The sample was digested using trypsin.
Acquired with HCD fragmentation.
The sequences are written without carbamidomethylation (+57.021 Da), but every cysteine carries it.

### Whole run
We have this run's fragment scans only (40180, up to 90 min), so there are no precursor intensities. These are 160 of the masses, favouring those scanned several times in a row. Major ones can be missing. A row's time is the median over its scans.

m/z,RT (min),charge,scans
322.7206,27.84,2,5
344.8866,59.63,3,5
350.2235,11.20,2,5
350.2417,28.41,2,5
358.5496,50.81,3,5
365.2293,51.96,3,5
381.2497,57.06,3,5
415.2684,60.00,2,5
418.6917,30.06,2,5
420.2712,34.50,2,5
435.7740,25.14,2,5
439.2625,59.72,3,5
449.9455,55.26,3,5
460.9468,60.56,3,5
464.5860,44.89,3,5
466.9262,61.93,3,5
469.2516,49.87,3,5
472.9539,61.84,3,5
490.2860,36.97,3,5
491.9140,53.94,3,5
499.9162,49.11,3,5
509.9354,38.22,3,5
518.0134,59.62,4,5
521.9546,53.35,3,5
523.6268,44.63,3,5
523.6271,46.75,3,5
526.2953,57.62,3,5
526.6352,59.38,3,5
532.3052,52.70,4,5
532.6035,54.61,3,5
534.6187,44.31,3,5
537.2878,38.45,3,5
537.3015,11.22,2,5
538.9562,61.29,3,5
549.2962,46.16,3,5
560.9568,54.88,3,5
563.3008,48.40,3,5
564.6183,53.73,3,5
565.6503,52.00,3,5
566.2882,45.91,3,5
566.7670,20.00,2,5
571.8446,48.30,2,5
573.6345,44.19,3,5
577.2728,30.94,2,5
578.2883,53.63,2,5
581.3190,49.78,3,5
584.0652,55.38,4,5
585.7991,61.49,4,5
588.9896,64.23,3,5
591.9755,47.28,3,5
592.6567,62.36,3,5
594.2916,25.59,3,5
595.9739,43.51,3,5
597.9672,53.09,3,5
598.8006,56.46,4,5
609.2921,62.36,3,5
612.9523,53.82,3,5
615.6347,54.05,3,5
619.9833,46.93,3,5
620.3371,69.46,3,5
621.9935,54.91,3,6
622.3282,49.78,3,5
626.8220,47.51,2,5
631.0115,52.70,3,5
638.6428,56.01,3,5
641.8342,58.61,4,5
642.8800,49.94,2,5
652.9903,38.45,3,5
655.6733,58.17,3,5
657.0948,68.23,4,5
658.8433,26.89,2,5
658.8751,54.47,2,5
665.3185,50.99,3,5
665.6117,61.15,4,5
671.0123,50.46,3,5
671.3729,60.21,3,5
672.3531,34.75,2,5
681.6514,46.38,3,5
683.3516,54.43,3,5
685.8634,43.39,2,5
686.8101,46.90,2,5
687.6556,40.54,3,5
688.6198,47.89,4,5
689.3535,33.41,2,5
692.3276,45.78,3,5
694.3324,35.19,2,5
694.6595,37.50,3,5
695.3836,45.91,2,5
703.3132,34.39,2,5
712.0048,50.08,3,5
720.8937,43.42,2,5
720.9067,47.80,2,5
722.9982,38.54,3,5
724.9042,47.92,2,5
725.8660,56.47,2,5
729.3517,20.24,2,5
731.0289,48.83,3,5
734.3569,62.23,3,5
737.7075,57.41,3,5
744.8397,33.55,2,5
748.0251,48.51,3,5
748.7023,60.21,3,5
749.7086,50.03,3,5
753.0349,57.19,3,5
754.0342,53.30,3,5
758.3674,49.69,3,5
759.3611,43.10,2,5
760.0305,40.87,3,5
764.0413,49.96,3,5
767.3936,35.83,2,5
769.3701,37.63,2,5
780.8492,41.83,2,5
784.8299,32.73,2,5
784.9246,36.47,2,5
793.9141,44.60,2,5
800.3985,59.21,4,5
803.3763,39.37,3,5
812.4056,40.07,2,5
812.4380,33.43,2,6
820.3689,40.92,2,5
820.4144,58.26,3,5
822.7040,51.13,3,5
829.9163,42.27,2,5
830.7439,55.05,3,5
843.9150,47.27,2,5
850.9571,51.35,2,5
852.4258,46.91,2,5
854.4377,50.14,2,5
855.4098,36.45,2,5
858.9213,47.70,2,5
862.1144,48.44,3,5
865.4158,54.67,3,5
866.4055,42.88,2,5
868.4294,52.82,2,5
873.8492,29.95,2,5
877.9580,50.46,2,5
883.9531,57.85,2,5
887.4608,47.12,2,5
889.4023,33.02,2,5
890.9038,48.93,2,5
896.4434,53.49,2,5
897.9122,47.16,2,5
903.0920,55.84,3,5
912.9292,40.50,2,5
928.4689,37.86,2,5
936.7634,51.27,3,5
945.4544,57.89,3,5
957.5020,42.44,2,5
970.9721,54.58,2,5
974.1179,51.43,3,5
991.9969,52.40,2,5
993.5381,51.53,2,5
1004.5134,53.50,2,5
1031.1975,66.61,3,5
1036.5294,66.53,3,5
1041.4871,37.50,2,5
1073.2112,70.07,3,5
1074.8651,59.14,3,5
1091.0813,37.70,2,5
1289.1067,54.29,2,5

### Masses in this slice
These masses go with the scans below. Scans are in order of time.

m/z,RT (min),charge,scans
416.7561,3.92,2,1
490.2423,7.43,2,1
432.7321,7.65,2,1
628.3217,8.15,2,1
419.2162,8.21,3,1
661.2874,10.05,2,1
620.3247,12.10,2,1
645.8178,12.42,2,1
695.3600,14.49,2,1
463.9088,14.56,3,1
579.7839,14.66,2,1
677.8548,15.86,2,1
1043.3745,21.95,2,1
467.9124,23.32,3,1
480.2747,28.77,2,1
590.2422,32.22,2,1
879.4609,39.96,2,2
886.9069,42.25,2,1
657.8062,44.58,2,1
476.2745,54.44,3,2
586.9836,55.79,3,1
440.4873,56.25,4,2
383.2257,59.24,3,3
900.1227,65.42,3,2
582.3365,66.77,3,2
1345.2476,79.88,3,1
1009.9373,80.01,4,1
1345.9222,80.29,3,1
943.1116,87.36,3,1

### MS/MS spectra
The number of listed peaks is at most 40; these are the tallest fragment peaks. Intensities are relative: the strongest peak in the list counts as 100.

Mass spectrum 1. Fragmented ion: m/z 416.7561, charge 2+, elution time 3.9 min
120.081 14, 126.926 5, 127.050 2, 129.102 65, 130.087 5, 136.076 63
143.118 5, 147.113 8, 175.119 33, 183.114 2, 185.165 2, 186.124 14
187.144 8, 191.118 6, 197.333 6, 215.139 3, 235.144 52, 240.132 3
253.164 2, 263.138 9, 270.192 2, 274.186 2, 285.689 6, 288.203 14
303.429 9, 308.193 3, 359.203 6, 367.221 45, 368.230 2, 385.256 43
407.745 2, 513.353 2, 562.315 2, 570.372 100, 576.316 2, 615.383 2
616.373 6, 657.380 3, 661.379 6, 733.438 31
Assignment: VYGKPIR
P(correct): 99%
Alternative assignments: none found
Identified fragments: Y immonium at 136.076; y1 at 175.119; int GK at 186.124; a2 at 235.144; b2 at 263.138; y2-18 at 270.192; y5(2+) at 285.689; y2 at 288.203; y6(2+) at 367.221; y3-17 at 368.230; y3 at 385.256; precursor-18(2+) at 407.745; y4 at 513.353; y5 at 570.372; y6 at 733.438

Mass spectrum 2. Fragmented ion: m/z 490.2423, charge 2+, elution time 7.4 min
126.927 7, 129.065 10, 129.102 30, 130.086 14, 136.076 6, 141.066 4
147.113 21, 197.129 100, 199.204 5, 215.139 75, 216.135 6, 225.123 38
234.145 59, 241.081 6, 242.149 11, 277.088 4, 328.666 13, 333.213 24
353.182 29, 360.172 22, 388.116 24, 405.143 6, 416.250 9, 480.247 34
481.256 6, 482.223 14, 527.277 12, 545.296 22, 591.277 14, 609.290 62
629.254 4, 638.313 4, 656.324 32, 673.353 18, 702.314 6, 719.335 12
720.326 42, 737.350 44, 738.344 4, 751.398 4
Assignment: ELQEM[Oxidation]VSK
P(correct): 99%
Alternative assignments: none found
Identified fragments: y1-18 at 129.102; y1-17 at 130.086; y1 at 147.113; a2 at 215.139; y2-18 at 216.135; b2-18 at 225.123; y2 at 234.145; int LQ at 242.149; int EM[Oxidation] at 277.088; y3 at 333.213; b3-18 at 353.182; y6-18(2+) at 360.172; int QEM[Oxidation] at 405.143; y4-64 at 416.250; y4 at 480.247; b4-18 at 482.223; y5-64 at 545.296; y5-18 at 591.277; y5 at 609.290; b5-18 at 629.254; y6-64 at 673.353; y6-18 at 719.335; y6-17 at 720.326; y6 at 737.350

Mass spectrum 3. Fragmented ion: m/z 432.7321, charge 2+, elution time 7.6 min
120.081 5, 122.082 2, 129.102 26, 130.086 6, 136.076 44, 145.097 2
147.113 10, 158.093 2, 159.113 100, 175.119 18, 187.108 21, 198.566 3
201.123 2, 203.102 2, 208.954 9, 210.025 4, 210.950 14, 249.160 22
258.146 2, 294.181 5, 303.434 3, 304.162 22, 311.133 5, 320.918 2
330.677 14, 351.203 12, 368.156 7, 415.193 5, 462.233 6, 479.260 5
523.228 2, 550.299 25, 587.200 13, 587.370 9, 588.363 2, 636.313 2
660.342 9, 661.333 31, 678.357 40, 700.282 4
Assignment: SVQAQGFK
P(correct): 99%
Alternative assignments: none found
Identified fragments: F immonium at 120.081; y1-18 at 129.102; y1-17 at 130.086; y1 at 147.113; a2 at 159.113; b2 at 187.108; y2 at 294.181; y3 at 351.203; y4-17 at 462.233; y4 at 479.260; y5 at 550.299; y6-17 at 661.333; y6 at 678.357

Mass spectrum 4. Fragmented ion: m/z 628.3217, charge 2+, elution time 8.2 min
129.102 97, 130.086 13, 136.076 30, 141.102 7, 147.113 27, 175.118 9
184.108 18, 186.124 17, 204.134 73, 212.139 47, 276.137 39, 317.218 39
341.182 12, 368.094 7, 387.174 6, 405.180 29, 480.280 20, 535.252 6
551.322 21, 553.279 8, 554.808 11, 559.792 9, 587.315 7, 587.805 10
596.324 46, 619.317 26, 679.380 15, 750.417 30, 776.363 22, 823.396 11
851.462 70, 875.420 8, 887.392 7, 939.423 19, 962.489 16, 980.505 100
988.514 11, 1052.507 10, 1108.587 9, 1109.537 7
Assignment: M[Oxidation]KETAQAYLGK
P(correct): 99%
Alternative assignments: none found
Identified fragments: y1-18 at 129.102; y1-17 at 130.086; Y immonium at 136.076; y1 at 147.113; y2-18 at 186.124; y2 at 204.134; b2-64 at 212.139; b2 at 276.137; y3 at 317.218; b3-64 at 341.182; b3-18 at 387.174; b3 at 405.180; y4 at 480.280; y5 at 551.322; y10(2+) at 554.808; precursor-64(2+) at 596.324; precursor-18(2+) at 619.317; y6 at 679.380; y7 at 750.417; b7 at 776.363; y8 at 851.462; b8-64 at 875.420; b8 at 939.423; y9-18 at 962.489; y9 at 980.505; b9-64 at 988.514; b9 at 1052.507; y10 at 1108.587; b10 at 1109.537

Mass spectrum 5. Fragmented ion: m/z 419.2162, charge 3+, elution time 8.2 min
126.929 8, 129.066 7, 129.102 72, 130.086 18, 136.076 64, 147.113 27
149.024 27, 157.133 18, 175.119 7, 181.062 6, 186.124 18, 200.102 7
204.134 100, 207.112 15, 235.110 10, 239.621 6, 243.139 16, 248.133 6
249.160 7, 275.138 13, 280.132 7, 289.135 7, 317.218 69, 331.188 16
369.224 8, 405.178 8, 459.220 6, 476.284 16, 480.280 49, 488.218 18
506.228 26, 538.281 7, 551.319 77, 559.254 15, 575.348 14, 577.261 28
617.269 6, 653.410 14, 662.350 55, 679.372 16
The same neutral mass as scan 4, at another charge and at about the same time. Shared peaks include that scan's b3, y1, y2, y3, y4, y5 and y6.
Assignment: M[Oxidation]KETAQAYLGK
P(correct): 99%
Alternative assignments: none found
Identified fragments: y1-18 at 129.102; y1-17 at 130.086; Y immonium at 136.076; y1 at 147.113; y2-18 at 186.124; int AQ at 200.102; y2 at 204.134; b5-18(2+) at 280.132; b5(2+) at 289.135; y3 at 317.218; b3 at 405.178; y4 at 480.280; b4-18 at 488.218; b4 at 506.228; y5 at 551.319; b5-18 at 559.254; b5 at 577.261; y6-17 at 662.350; y6 at 679.372

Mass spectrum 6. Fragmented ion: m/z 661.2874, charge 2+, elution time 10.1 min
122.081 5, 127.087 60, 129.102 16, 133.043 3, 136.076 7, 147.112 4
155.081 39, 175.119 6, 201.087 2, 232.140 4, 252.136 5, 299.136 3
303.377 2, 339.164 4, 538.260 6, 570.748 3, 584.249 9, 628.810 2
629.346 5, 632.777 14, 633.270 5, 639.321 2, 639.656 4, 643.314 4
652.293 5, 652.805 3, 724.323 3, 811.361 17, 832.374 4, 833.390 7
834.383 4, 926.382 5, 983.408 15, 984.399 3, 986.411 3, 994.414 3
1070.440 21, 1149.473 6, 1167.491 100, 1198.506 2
Assignment: GPPSGDSADREAY
P(correct): 99%
Alternative assignments: none found
Identified fragments: a2 at 127.087; Y immonium at 136.076; b2 at 155.081; int EA at 201.087; b3 at 252.136; b4 at 339.164; y4 at 538.260; b12(2+) at 570.748; y11(2+) at 584.249; y12(2+) at 632.777; y6 at 724.323; y7 at 811.361; y8 at 926.382; y9 at 983.408; y10 at 1070.440; y11-18 at 1149.473; y11 at 1167.491

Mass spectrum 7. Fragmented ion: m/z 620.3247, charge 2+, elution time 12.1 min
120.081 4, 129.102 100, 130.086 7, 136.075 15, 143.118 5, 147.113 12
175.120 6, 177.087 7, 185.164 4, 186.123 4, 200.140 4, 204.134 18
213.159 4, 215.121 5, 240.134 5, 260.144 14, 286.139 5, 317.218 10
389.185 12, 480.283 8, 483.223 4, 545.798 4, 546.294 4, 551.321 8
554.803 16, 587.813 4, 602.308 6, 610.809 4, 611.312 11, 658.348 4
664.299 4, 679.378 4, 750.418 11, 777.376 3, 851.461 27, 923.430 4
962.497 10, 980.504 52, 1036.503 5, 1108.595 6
Relative to scan 5, the neutral mass is about 15.99 Da lighter. Recurring here: that scan's y1, y2, y3, y4, y5 and y6. Moved by the same mass: scan 5's b3 to 389.185.
Assignment: MKETAQAYLGK
P(correct): 99%
Alternative assignments: none found
Identified fragments: y1-18 at 129.102; y1-17 at 130.086; Y immonium at 136.075; y1 at 147.113; y2-18 at 186.123; y2 at 204.134; b2 at 260.144; y3 at 317.218; b3 at 389.185; y4 at 480.283; y10-18(2+) at 545.798; y10-17(2+) at 546.294; y5 at 551.321; y10(2+) at 554.803; y6 at 679.378; y7 at 750.418; y8 at 851.461; b8 at 923.430; y9-18 at 962.497; y9 at 980.504; y10 at 1108.595

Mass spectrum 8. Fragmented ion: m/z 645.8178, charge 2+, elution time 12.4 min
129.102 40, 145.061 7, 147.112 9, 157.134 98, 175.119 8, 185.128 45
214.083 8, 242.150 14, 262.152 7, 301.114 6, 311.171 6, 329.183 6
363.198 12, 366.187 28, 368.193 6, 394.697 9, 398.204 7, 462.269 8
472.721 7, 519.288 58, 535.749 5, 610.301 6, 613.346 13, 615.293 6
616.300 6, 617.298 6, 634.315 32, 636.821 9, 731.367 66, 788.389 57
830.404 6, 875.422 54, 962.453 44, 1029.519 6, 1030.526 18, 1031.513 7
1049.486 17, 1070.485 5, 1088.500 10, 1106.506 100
Assignment: AIGSSSGPN[Deamidated]GVTSR
P(correct): 99%
Alternative assignments: none found
Identified fragments: int GS at 145.061; a2 at 157.134; y1 at 175.119; b2 at 185.128; b3 at 242.150; y2 at 262.152; b4-18 at 311.171; b4 at 329.183; y3 at 363.198; y7(2+) at 366.187; y8(2+) at 394.697; b5-18 at 398.204; y4 at 462.269; y10-18(2+) at 472.721; y5 at 519.288; y13(2+) at 610.301; y6-18 at 616.300; y6 at 634.315; y7 at 731.367; y8 at 788.389; y9 at 875.422; y10 at 962.453; y11 at 1049.486; y12-18 at 1088.500; y12 at 1106.506

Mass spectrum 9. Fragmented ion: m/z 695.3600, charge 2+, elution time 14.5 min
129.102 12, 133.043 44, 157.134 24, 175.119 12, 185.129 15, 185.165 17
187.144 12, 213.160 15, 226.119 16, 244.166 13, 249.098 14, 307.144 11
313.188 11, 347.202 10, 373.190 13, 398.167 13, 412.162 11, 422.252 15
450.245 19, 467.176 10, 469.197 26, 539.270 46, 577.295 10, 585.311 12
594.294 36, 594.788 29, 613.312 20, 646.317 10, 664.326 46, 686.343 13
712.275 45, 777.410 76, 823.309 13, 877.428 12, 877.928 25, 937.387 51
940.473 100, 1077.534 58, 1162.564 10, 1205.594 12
Assignment: AIQHYISTETAR
P(correct): 99%
Alternative assignments: none found
Identified fragments: a2 at 157.134; y1 at 175.119; b2 at 185.129; b3 at 313.188; y3 at 347.202; a4 at 422.252; b4 at 450.245; y9(2+) at 539.270; y5 at 577.295; a5 at 585.311; y10-18(2+) at 594.294; y10-17(2+) at 594.788; b5 at 613.312; y6-18 at 646.317; y6 at 664.326; y7 at 777.410; y8 at 940.473; y9 at 1077.534; y10 at 1205.594

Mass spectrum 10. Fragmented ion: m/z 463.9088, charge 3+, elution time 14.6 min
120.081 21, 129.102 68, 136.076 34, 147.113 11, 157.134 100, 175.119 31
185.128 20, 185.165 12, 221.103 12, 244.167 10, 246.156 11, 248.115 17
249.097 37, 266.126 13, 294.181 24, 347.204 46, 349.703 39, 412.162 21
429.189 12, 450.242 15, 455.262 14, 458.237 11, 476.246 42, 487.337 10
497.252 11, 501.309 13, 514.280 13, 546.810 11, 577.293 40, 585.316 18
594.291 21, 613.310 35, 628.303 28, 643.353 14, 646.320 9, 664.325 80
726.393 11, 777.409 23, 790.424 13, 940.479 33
Same neutral mass as scan 9, at another charge and at about the same time. Recurring here: scan 9's b4, b5, y1, y3, y5, y6, y7 and y8.
Assignment: AIQHYISTETAR
P(correct): 99%
Alternative assignments: none found
Identified fragments: Y immonium at 136.076; a2 at 157.134; y1 at 175.119; b2 at 185.128; y2 at 246.156; int QH at 266.126; y3 at 347.204; int QHY at 429.189; b4 at 450.242; precursor-17(3+) at 458.237; y4 at 476.246; y5 at 577.293; a5 at 585.316; y10-18(2+) at 594.291; b5 at 613.310; y6-18 at 646.320; y6 at 664.325; b6 at 726.393; y7 at 777.409; y8 at 940.479

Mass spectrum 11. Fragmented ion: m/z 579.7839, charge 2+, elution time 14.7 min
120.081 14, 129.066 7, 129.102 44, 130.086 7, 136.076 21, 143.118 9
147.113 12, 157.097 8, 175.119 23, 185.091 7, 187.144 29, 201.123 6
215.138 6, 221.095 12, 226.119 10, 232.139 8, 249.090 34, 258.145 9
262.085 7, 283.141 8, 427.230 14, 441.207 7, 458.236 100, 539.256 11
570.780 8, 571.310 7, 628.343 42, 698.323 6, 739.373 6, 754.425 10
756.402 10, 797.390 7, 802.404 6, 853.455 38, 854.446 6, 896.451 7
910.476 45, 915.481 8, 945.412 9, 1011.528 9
Assignment: M[Oxidation]TGPQGIPGER
P(correct): 99%
Alternative assignments: none found
Identified fragments: y1 at 175.119; b2-64 at 185.091; a2 at 221.095; int PQ at 226.119; b2 at 249.090; int GPQ at 283.141; y8(2+) at 427.230; y4-17 at 441.207; y4 at 458.236; precursor-18(2+) at 570.780; y6 at 628.343; y7-17 at 739.373; y7 at 756.402; y8 at 853.455; y9 at 910.476; y10 at 1011.528

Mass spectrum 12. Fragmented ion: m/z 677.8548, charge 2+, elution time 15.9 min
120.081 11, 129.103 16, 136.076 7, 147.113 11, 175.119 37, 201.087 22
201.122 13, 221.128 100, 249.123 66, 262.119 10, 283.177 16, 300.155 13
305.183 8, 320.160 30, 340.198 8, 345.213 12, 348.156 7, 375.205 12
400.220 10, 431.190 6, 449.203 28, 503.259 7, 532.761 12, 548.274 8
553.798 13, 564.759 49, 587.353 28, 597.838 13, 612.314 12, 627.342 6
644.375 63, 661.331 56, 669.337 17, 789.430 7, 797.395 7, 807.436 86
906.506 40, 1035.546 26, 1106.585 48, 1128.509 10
Assignment: TFAEVYGPGKGTK
P(correct): 75%
Alternative assignments: another sequence or form, probability 25%
Identified fragments: F immonium at 120.081; y1-18 at 129.103; Y immonium at 136.076; y1 at 147.113; int AE at 201.087; a2 at 221.128; b2 at 249.123; int PGK at 283.177; int AEV at 300.155; y3 at 305.183; b3 at 320.160; int GPGK at 340.198; int FAE at 348.156; b4-18 at 431.190; b4 at 449.203; b5 at 548.274; y11(2+) at 553.798; y6 at 587.353; y7 at 644.375; precursor-17(2+) at 669.337; y8-18 at 789.430; y8 at 807.436; y9 at 906.506; y10 at 1035.546; y11 at 1106.585

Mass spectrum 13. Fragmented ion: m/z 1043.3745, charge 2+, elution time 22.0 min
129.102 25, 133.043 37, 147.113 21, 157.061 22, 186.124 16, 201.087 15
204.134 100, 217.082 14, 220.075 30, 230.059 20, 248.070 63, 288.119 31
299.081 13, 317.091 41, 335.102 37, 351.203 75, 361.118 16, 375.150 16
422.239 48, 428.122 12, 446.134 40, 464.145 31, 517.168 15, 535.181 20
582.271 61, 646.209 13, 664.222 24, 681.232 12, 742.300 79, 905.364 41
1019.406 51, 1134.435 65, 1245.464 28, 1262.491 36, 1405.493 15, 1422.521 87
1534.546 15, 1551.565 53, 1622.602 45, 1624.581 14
Assignment: CSSEAECQDNYCCAFGK
P(correct): 99%
Alternative assignments: none found
Identified fragments: y1-18 at 129.102; a1 at 133.043; y1 at 147.113; y2-18 at 186.124; int EA at 201.087; y2 at 204.134; int SE at 217.082; a2 at 220.075; b2-18 at 230.059; b2 at 248.070; int SEA at 288.119; b3-18 at 317.091; b3 at 335.102; y3 at 351.203; int AEC at 361.118; int SSEA at 375.150; y4 at 422.239; b4-18 at 446.134; b4 at 464.145; b5-18 at 517.168; b5 at 535.181; y5 at 582.271; b6-18 at 646.209; b6 at 664.222; y6 at 742.300; y7 at 905.364; y8 at 1019.406; y9 at 1134.435; y10-17 at 1245.464; y10 at 1262.491; y11-17 at 1405.493; y11 at 1422.521; y12-17 at 1534.546; y12 at 1551.565; y13 at 1622.602

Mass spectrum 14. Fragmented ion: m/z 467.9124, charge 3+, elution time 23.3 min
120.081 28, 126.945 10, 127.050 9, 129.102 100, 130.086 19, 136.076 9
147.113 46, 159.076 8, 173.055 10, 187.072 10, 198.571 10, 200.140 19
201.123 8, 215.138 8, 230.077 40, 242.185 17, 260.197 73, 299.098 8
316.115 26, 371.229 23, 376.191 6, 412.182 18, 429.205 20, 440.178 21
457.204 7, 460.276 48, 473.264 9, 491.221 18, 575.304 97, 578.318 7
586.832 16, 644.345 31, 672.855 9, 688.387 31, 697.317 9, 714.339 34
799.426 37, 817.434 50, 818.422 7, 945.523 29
Assignment: GGDNIKEIDAELK
P(correct): 99%
Alternative assignments: none found
Identified fragments: y1-18 at 129.102; y1-17 at 130.086; y1 at 147.113; int DA-28 at 159.076; int GD at 173.055; int DA at 187.072; b3 at 230.077; y2-18 at 242.185; y2 at 260.197; int DAE at 316.115; y3-18 at 371.229; b5-17 at 440.178; b5 at 457.204; y4 at 460.276; y8(2+) at 473.264; y5 at 575.304; y10-17(2+) at 578.318; y10(2+) at 586.832; y11(2+) at 644.345; y12(2+) at 672.855; y6 at 688.387; b7-17 at 697.317; b7 at 714.339; y7-18 at 799.426; y7 at 817.434; y8 at 945.523

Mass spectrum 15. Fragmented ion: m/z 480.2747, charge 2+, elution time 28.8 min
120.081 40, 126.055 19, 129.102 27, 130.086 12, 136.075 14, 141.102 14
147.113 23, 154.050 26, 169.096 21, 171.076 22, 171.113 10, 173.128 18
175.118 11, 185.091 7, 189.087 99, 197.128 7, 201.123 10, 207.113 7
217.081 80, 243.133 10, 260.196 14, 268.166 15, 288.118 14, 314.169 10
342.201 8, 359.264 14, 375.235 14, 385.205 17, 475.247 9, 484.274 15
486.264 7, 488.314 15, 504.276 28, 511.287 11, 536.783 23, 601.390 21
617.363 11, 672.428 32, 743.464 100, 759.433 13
Assignment: SEAALEVLK
P(correct): 99%
Alternative assignments: none found
Identified fragments: y1-18 at 129.102; y1-17 at 130.086; y1 at 147.113; a2 at 189.087; b2 at 217.081; int LE at 243.133; y2 at 260.196; b3 at 288.118; int ALE at 314.169; int LEV at 342.201; y3 at 359.264; int EAAL at 385.205; y5 at 601.390; y6 at 672.428; y7 at 743.464

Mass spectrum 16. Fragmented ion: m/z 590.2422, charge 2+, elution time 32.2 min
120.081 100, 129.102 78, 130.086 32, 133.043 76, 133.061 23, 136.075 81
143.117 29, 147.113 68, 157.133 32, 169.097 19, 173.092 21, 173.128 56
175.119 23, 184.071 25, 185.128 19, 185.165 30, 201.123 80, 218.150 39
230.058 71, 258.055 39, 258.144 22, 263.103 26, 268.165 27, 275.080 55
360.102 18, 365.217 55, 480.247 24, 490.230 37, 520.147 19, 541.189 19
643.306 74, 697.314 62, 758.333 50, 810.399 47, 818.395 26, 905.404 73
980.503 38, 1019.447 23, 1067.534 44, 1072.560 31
Assignment: CNFDYDFAK
P(correct): 99%
Alternative assignments: none found
Identified fragments: F immonium at 120.081; y1-18 at 129.102; y1-17 at 130.086; a1 at 133.043; Y immonium at 136.075; y1 at 147.113; y2-17 at 201.123; y2 at 218.150; b2-17 at 258.055; int FD at 263.103; b2 at 275.080; y3 at 365.217; y4 at 480.247; b4-17 at 520.147; int FDYD at 541.189; y5 at 643.306; y6 at 758.333; y7 at 905.404; y8 at 1019.447
Probably co-isolated: ISGLIYEETR/2 at m/z 590.81, with y1 at 175.119; b3 at 258.144; y5 at 697.314; y6 at 810.399; y8 at 980.503; y9 at 1067.534

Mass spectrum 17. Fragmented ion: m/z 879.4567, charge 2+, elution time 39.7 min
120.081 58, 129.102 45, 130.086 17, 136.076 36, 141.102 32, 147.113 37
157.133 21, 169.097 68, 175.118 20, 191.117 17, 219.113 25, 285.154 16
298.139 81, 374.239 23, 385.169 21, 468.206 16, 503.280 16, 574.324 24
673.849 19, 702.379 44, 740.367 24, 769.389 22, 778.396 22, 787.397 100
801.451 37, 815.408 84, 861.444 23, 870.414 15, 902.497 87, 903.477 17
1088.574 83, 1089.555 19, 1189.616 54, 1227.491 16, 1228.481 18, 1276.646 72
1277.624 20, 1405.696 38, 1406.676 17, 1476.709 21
Assignment: LAPAESTWTVQAEGAVK
P(correct): 99%
Alternative assignments: none found
Identified fragments: y1-18 at 129.102; y1-17 at 130.086; int AP-28 at 141.102; y1 at 147.113; a2 at 157.133; int AP at 169.097; int PAE at 298.139; y4 at 374.239; y5 at 503.280; y6 at 574.324; y7 at 702.379; y15-18(2+) at 778.396; y15(2+) at 787.397; y8 at 801.451; y9 at 902.497; y10 at 1088.574; y11 at 1189.616; y12 at 1276.646; y13 at 1405.696

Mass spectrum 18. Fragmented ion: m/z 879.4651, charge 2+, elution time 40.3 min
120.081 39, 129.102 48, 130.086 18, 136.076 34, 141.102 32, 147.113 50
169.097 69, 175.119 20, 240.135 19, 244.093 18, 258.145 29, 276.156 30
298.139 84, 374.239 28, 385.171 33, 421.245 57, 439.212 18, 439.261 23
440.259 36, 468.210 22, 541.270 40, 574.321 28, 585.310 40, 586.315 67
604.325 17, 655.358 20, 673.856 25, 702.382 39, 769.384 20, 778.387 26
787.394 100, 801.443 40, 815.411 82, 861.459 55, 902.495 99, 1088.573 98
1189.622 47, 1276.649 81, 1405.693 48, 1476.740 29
The same precursor as scan 17. Recurring here: that scan's y7, y8, y9, y10, y11, y12, y13 and y15(2+).
Assignment: LAPAESTWTVQAEGAVK
P(correct): 90%
Alternative assignments: none found
Identified fragments: y1-18 at 129.102; y1-17 at 130.086; int AP-28 at 141.102; y1 at 147.113; int AP at 169.097; int APA at 240.135; int PAE at 298.139; y4 at 374.239; int PAES at 385.171; y6 at 574.321; y11-18(2+) at 586.315; y7 at 702.382; y15-18(2+) at 778.387; y15(2+) at 787.394; y8 at 801.443; y9 at 902.495; y10 at 1088.573; y11 at 1189.622; y12 at 1276.649; y13 at 1405.693; y14 at 1476.740

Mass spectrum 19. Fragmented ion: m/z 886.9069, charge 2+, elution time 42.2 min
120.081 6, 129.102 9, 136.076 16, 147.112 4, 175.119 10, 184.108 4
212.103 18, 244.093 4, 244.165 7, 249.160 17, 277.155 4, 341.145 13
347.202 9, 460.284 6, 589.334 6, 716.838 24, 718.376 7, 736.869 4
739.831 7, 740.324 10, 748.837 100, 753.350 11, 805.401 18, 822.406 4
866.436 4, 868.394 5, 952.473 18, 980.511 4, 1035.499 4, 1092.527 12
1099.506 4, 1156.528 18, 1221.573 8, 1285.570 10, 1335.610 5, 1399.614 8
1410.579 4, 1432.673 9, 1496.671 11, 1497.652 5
Assignment: YLPNEGM[Oxidation]FSEEITAR
P(correct): 90%
Alternative assignments: none found
Identified fragments: F immonium at 120.081; Y immonium at 136.076; y1 at 175.119; int PN-28 at 184.108; int PN at 212.103; int NE at 244.093; a2 at 249.160; b2 at 277.155; int PNE at 341.145; y3 at 347.202; y4 at 460.284; y5 at 589.334; y13-64(2+) at 716.838; y6 at 718.376; y13-18(2+) at 739.831; y13-17(2+) at 740.324; y13(2+) at 748.837; y7 at 805.401; y8 at 952.473; y10-64 at 1092.527; y9 at 1099.506; y10 at 1156.528; y11-64 at 1221.573; y11 at 1285.570; y12-64 at 1335.610; y12 at 1399.614; y13-64 at 1432.673; y13 at 1496.671

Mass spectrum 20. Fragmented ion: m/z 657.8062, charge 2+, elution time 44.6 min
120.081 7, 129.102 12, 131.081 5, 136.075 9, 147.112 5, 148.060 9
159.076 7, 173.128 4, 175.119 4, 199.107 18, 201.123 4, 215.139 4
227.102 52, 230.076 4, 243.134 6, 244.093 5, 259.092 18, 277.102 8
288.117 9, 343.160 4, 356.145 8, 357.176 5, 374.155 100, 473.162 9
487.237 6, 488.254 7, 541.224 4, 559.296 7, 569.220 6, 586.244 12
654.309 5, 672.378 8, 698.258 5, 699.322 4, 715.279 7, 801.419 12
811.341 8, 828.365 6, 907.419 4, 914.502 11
Assignment: INDNEIEIPEE
P(correct): 99%
Alternative assignments: none found
Identified fragments: y1 at 148.060; int PE-28 at 199.107; int EI-28 at 215.139; int PE at 227.102; int ND at 230.076; int EI at 243.134; int NE at 244.093; y2-18 at 259.092; y2 at 277.102; b3 at 343.160; y3-18 at 356.145; int NEI at 357.176; y3 at 374.155; int NDNE at 473.162; y4 at 487.237; b5-17 at 569.220; b5 at 586.244; b6 at 699.322; b7-17 at 811.341; b7 at 828.365

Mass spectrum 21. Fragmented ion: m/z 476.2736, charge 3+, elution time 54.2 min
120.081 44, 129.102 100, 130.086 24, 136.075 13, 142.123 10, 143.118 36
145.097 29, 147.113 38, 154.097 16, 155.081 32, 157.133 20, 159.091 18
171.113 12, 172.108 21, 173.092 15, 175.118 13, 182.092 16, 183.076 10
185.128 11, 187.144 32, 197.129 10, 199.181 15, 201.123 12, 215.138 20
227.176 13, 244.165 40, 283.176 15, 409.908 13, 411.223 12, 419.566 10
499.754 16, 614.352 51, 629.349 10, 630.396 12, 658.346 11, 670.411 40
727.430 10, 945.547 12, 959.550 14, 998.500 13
Assignment: QAPGKFQPLEALK
P(correct): 90%
Alternative assignments: none found
Identified fragments: F immonium at 120.081; y1-18 at 129.102; y1-17 at 130.086; y1 at 147.113; a2 at 172.108; b2-18 at 182.092; b2-17 at 183.076; int PGK at 283.176; y11(3+) at 409.908; int PLEA at 411.223; y11(2+) at 614.352; b6 at 629.349; y6 at 670.411; y8 at 945.547

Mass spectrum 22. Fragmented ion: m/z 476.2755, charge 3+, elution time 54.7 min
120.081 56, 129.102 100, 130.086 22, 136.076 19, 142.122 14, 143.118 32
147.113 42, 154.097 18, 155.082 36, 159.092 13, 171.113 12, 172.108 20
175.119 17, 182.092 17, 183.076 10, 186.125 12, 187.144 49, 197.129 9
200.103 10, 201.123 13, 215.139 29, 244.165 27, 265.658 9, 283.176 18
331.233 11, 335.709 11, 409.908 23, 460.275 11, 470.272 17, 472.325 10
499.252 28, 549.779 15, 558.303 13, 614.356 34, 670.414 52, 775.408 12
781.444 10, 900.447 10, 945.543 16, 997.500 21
The same precursor as scan 21 and at about the same time. Recurring here: that scan's y1, y6, y8, y11(2+) and y11(3+).
Assignment: QAPGKFQPLEALK
P(correct): 99%
Alternative assignments: none found
Identified fragments: F immonium at 120.081; y1-18 at 129.102; y1-17 at 130.086; y1 at 147.113; a2 at 172.108; b2-18 at 182.092; b2-17 at 183.076; b2 at 200.103; int PGK at 283.176; y3 at 331.233; y6(2+) at 335.709; y11(3+) at 409.908; y4 at 460.275; precursor-18(3+) at 470.272; int PGKFQ at 558.303; y11(2+) at 614.356; y6 at 670.414; y7-17 at 781.444; y8 at 945.543

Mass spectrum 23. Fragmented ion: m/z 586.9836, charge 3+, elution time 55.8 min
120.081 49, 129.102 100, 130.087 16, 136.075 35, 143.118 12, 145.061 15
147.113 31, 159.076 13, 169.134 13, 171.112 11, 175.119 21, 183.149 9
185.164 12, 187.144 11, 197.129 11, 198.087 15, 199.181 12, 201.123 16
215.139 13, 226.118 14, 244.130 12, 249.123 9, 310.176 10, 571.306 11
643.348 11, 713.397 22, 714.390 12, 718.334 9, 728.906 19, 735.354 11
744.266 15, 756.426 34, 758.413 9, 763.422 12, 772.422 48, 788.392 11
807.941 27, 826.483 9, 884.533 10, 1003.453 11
Assignment: GSASTDDKLKLYGLYK
P(correct): 99%
Alternative assignments: none found
Identified fragments: y1-18 at 129.102; y1-17 at 130.087; Y immonium at 136.075; b2 at 145.061; y1 at 147.113; b3-18 at 198.087; y2 at 310.176; y5 at 643.348; y12(2+) at 728.906; y6 at 756.426; y13-18(2+) at 763.422; y13(2+) at 772.422; y14(2+) at 807.941

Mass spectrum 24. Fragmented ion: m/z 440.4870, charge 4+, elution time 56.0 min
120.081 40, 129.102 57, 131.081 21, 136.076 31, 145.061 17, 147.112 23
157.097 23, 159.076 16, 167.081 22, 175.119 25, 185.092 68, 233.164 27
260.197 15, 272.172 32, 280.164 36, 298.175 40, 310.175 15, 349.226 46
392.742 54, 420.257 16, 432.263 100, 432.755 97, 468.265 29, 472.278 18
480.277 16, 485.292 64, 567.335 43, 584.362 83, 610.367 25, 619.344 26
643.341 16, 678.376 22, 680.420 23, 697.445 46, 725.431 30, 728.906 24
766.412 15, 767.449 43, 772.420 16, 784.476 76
The same neutral mass as scan 23, at another charge and at about the same time. The peaks in common include scan 23's b2, y1, y2, y5, y12(2+) and y13(2+).
Assignment: GSASTDDKLKLYGLYK
P(correct): 90%
Alternative assignments: none found
Identified fragments: y1-18 at 129.102; Y immonium at 136.076; b2 at 145.061; y1 at 147.112; y2 at 310.175; y4 at 480.277; y5 at 643.341; y11(2+) at 678.376; y12(2+) at 728.906; y13(2+) at 772.420

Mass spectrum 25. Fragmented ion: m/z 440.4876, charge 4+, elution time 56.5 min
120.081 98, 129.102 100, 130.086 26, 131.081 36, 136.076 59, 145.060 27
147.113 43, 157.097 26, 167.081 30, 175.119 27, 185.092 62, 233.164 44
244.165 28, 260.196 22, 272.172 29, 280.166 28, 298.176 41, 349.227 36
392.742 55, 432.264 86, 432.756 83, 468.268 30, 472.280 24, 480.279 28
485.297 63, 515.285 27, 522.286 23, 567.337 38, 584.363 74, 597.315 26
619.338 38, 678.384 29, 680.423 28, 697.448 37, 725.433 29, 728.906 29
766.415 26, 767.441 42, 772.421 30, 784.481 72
The same precursor as scan 24 and at about the same time. Shared peaks include scan 24's b2, y1, y4, y11(2+), y12(2+) and y13(2+).
Assignment: GSASTDDKLKLYGLYK
P(correct): 90%
Alternative assignments: none found
Identified fragments: y1-18 at 129.102; y1-17 at 130.086; Y immonium at 136.076; b2 at 145.060; y1 at 147.113; y4 at 480.279; y13(3+) at 515.285; y11(2+) at 678.384; y12(2+) at 728.906; y13(2+) at 772.421

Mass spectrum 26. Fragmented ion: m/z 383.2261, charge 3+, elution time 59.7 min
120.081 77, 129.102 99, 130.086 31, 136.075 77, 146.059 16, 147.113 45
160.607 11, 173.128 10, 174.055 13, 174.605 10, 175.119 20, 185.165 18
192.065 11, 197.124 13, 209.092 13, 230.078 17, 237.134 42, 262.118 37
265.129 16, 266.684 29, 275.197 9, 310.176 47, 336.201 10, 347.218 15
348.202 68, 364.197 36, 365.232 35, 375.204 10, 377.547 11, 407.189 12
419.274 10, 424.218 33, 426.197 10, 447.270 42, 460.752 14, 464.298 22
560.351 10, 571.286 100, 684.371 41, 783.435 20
Assignment: KVHVIFNYK
P(correct): 99%
Alternative assignments: none found
Identified fragments: F immonium at 120.081; y1-18 at 129.102; y1-17 at 130.086; Y immonium at 136.075; y1 at 147.113; b3-17(2+) at 174.605; int VH at 237.134; int FN at 262.118; y2 at 310.176; int VHV at 336.201; b3-18 at 347.218; b3-17 at 348.202; b3 at 365.232; int IFN at 375.204; precursor-17(3+) at 377.547; y3-17 at 407.189; y3 at 424.218; b4-17 at 447.270; y7(2+) at 460.752; b4 at 464.298; b5-17 at 560.351; y4 at 571.286; y5 at 684.371; y6 at 783.435

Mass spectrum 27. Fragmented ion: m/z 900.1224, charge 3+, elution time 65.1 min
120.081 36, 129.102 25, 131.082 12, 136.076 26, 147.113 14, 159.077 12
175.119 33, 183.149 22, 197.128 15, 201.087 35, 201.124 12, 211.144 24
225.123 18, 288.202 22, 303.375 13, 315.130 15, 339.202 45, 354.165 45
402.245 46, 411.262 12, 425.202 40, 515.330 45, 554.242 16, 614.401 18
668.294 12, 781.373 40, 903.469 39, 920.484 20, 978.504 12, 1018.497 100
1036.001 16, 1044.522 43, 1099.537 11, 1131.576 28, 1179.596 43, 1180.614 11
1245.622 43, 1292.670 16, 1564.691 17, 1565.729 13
Assignment: SANPLQPITVIGEGQETKEFHAAFN
P(correct): 60%
Alternative assignments: another sequence or form, probability 40%
Identified fragments: F immonium at 120.081; a2 at 131.082; b2 at 159.077; y19-17(2+) at 1036.001; y19(2+) at 1044.522; y20-18(2+) at 1099.537; y14 at 1564.691

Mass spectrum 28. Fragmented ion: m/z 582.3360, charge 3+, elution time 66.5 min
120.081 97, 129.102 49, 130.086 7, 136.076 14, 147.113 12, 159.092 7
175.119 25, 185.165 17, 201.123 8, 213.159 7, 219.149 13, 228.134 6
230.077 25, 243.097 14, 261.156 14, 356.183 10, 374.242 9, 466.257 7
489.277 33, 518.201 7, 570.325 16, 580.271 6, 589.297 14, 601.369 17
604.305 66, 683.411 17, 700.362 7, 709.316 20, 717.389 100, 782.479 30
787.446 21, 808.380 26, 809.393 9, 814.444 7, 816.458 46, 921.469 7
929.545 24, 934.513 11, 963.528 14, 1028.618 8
Assignment: VLKNLDVFVLDNSLR
P(correct): 98%
Alternative assignments: none found
Identified fragments: F immonium at 120.081; y1 at 175.119; a2 at 185.165; int SL at 201.123; b2 at 213.159; b4-18(2+) at 219.149; int NL at 228.134; int DN at 230.077; y4 at 489.277; y5 at 604.305; b6 at 683.411; y6-17 at 700.362; y6 at 717.389; b7 at 782.479; y7 at 816.458; b8 at 929.545; y8 at 963.528; b9 at 1028.618

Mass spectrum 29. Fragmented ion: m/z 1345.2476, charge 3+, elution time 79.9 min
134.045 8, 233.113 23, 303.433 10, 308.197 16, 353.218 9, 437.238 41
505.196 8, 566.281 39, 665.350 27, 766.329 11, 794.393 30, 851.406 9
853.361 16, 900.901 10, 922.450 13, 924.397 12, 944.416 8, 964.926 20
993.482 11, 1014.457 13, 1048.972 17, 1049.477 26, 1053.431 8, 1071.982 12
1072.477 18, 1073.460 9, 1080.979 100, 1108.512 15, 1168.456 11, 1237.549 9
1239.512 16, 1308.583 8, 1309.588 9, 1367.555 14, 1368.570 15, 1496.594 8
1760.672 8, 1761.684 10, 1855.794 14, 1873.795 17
Assignment: LGLSIDDDDEGLGDDDDLPPLEEVEGAADEASKM[Oxidation]EEVD
P(correct): 90%
Alternative assignments: none found
Identified fragments: y1 at 134.045; y2 at 233.113; int LPP at 308.197; b4-18 at 353.218; int PPLE at 437.238; int M[Oxidation]EEV at 505.196; int PPLEE at 566.281; int PPLEEV at 665.350; y6 at 766.329; y7 at 853.361; y8 at 924.397; b9 at 944.416; y20-64(2+) at 1048.972; y20-64(2+) isotope at 1049.477; y9 at 1053.431; y20-18(2+) at 1071.982; y20-17(2+) at 1072.477; b10 at 1073.460; y20(2+) at 1080.979; y10 at 1168.456; y11 at 1239.512; y13 at 1367.555; y14 at 1496.594; b17 at 1760.672; b17 isotope at 1761.684; b18-18 at 1855.794; b18 at 1873.795

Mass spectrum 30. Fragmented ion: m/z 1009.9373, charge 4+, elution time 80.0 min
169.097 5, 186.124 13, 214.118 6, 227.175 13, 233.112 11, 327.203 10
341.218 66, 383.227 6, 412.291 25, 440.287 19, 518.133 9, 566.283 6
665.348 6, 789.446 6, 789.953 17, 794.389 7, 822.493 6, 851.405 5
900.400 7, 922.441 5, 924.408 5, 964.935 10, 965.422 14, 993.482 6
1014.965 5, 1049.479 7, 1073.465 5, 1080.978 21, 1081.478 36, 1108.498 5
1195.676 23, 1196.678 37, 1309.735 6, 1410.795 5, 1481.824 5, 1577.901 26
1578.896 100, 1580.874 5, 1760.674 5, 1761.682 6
Assignment: LGLSIDDDDEGLGDDDDLPPLEEVEGAADEASKM[Oxidation]EEVD at M+3
P(correct): 60%
Alternative assignments: another sequence or form, probability 40%
Identified fragments: y2 at 233.112; y8 at 924.408; b10 at 1073.465; y20(2+) at 1080.978; y20(2+) isotope at 1081.478; b17 at 1760.674; b17 isotope at 1761.682

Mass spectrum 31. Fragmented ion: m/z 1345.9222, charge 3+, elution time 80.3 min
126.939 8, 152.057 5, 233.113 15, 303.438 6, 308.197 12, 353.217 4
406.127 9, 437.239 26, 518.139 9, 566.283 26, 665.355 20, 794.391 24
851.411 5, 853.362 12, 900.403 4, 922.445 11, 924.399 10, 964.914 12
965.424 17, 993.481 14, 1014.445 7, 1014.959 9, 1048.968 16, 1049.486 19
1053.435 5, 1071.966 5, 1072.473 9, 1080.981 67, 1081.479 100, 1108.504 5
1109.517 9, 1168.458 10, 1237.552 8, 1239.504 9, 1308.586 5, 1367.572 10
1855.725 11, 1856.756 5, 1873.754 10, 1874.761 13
Assignment: LGLSIDDDDEGLGDDDDLPPLEEVEGAADEASKM[Oxidation]EEVD at M+2
P(correct): 60%
Alternative assignments: another sequence or form, probability 40%
Identified fragments: y2 at 233.113; int LPP at 308.197; b4-18 at 353.217; int M[Oxidation]EE at 406.127; int PPLE at 437.239; int PPLEE at 566.283; y7 at 853.362; y8 at 924.399; y9 at 1053.435; y20-18(2+) at 1071.966; y20-17(2+) at 1072.473; y20(2+) at 1080.981; y20(2+) isotope at 1081.479; y10 at 1168.458; y11 at 1239.504; y13 at 1367.572; b18 at 1873.754; b18 isotope at 1874.761

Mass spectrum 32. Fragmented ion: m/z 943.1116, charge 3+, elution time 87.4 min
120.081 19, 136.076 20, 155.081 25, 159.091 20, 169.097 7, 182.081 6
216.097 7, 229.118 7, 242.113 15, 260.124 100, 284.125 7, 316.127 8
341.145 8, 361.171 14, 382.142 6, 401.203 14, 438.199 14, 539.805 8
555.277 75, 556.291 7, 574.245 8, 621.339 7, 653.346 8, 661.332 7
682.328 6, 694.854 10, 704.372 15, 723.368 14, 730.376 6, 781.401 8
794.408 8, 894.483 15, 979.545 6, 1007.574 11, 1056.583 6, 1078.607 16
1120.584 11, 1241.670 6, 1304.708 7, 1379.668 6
Assignment: VPAAGWAQILAYM[Oxidation]AFCEVSQEQTPGS
P(correct): 90%
Alternative assignments: none found
Identified fragments: F immonium at 120.081; Y immonium at 136.076; int PG at 155.081; W immonium at 159.091; int PA at 169.097; int SQ at 216.097; int EV at 229.118; y3-18 at 242.113; y3 at 260.124; y4 at 361.171; int AYM[Oxidation] at 382.142; b7 at 653.346; b8 at 781.401; b9 at 894.483; b10 at 1007.574; b11 at 1078.607; b12 at 1241.670

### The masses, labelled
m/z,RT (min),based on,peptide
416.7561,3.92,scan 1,VYGKPIR
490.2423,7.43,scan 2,ELQEM[Oxidation]VSK
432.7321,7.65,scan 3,SVQAQGFK
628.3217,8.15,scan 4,M[Oxidation]KETAQAYLGK
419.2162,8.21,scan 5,M[Oxidation]KETAQAYLGK
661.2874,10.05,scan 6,GPPSGDSADREAY
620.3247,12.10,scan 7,MKETAQAYLGK
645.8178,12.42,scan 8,AIGSSSGPN[Deamidated]GVTSR
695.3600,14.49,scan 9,AIQHYISTETAR
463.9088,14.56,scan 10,AIQHYISTETAR
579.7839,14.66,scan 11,M[Oxidation]TGPQGIPGER
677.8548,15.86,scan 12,TFAEVYGPGKGTK (uncertain)
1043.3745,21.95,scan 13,CSSEAECQDNYCCAFGK
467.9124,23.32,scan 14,GGDNIKEIDAELK
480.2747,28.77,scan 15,SEAALEVLK
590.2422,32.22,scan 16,CNFDYDFAK
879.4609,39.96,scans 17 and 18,LAPAESTWTVQAEGAVK
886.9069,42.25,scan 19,YLPNEGM[Oxidation]FSEEITAR
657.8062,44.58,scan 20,INDNEIEIPEE
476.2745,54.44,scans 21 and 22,QAPGKFQPLEALK
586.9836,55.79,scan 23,GSASTDDKLKLYGLYK
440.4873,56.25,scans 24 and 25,GSASTDDKLKLYGLYK
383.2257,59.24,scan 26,KVHVIFNYK
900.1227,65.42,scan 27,SANPLQPITVIGEGQETKEFHAAFN (uncertain)
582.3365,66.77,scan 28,VLKNLDVFVLDNSLR
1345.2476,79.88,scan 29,LGLSIDDDDEGLGDDDDLPPLEEVEGAADEASKM[Oxidation]EEVD
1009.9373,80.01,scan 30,LGLSIDDDDEGLGDDDDLPPLEEVEGAADEASKM[Oxidation]EEVD at M+3 (uncertain)
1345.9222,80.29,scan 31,LGLSIDDDDEGLGDDDDLPPLEEVEGAADEASKM[Oxidation]EEVD at M+2 (uncertain)
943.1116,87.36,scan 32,VPAAGWAQILAYM[Oxidation]AFCEVSQEQTPGS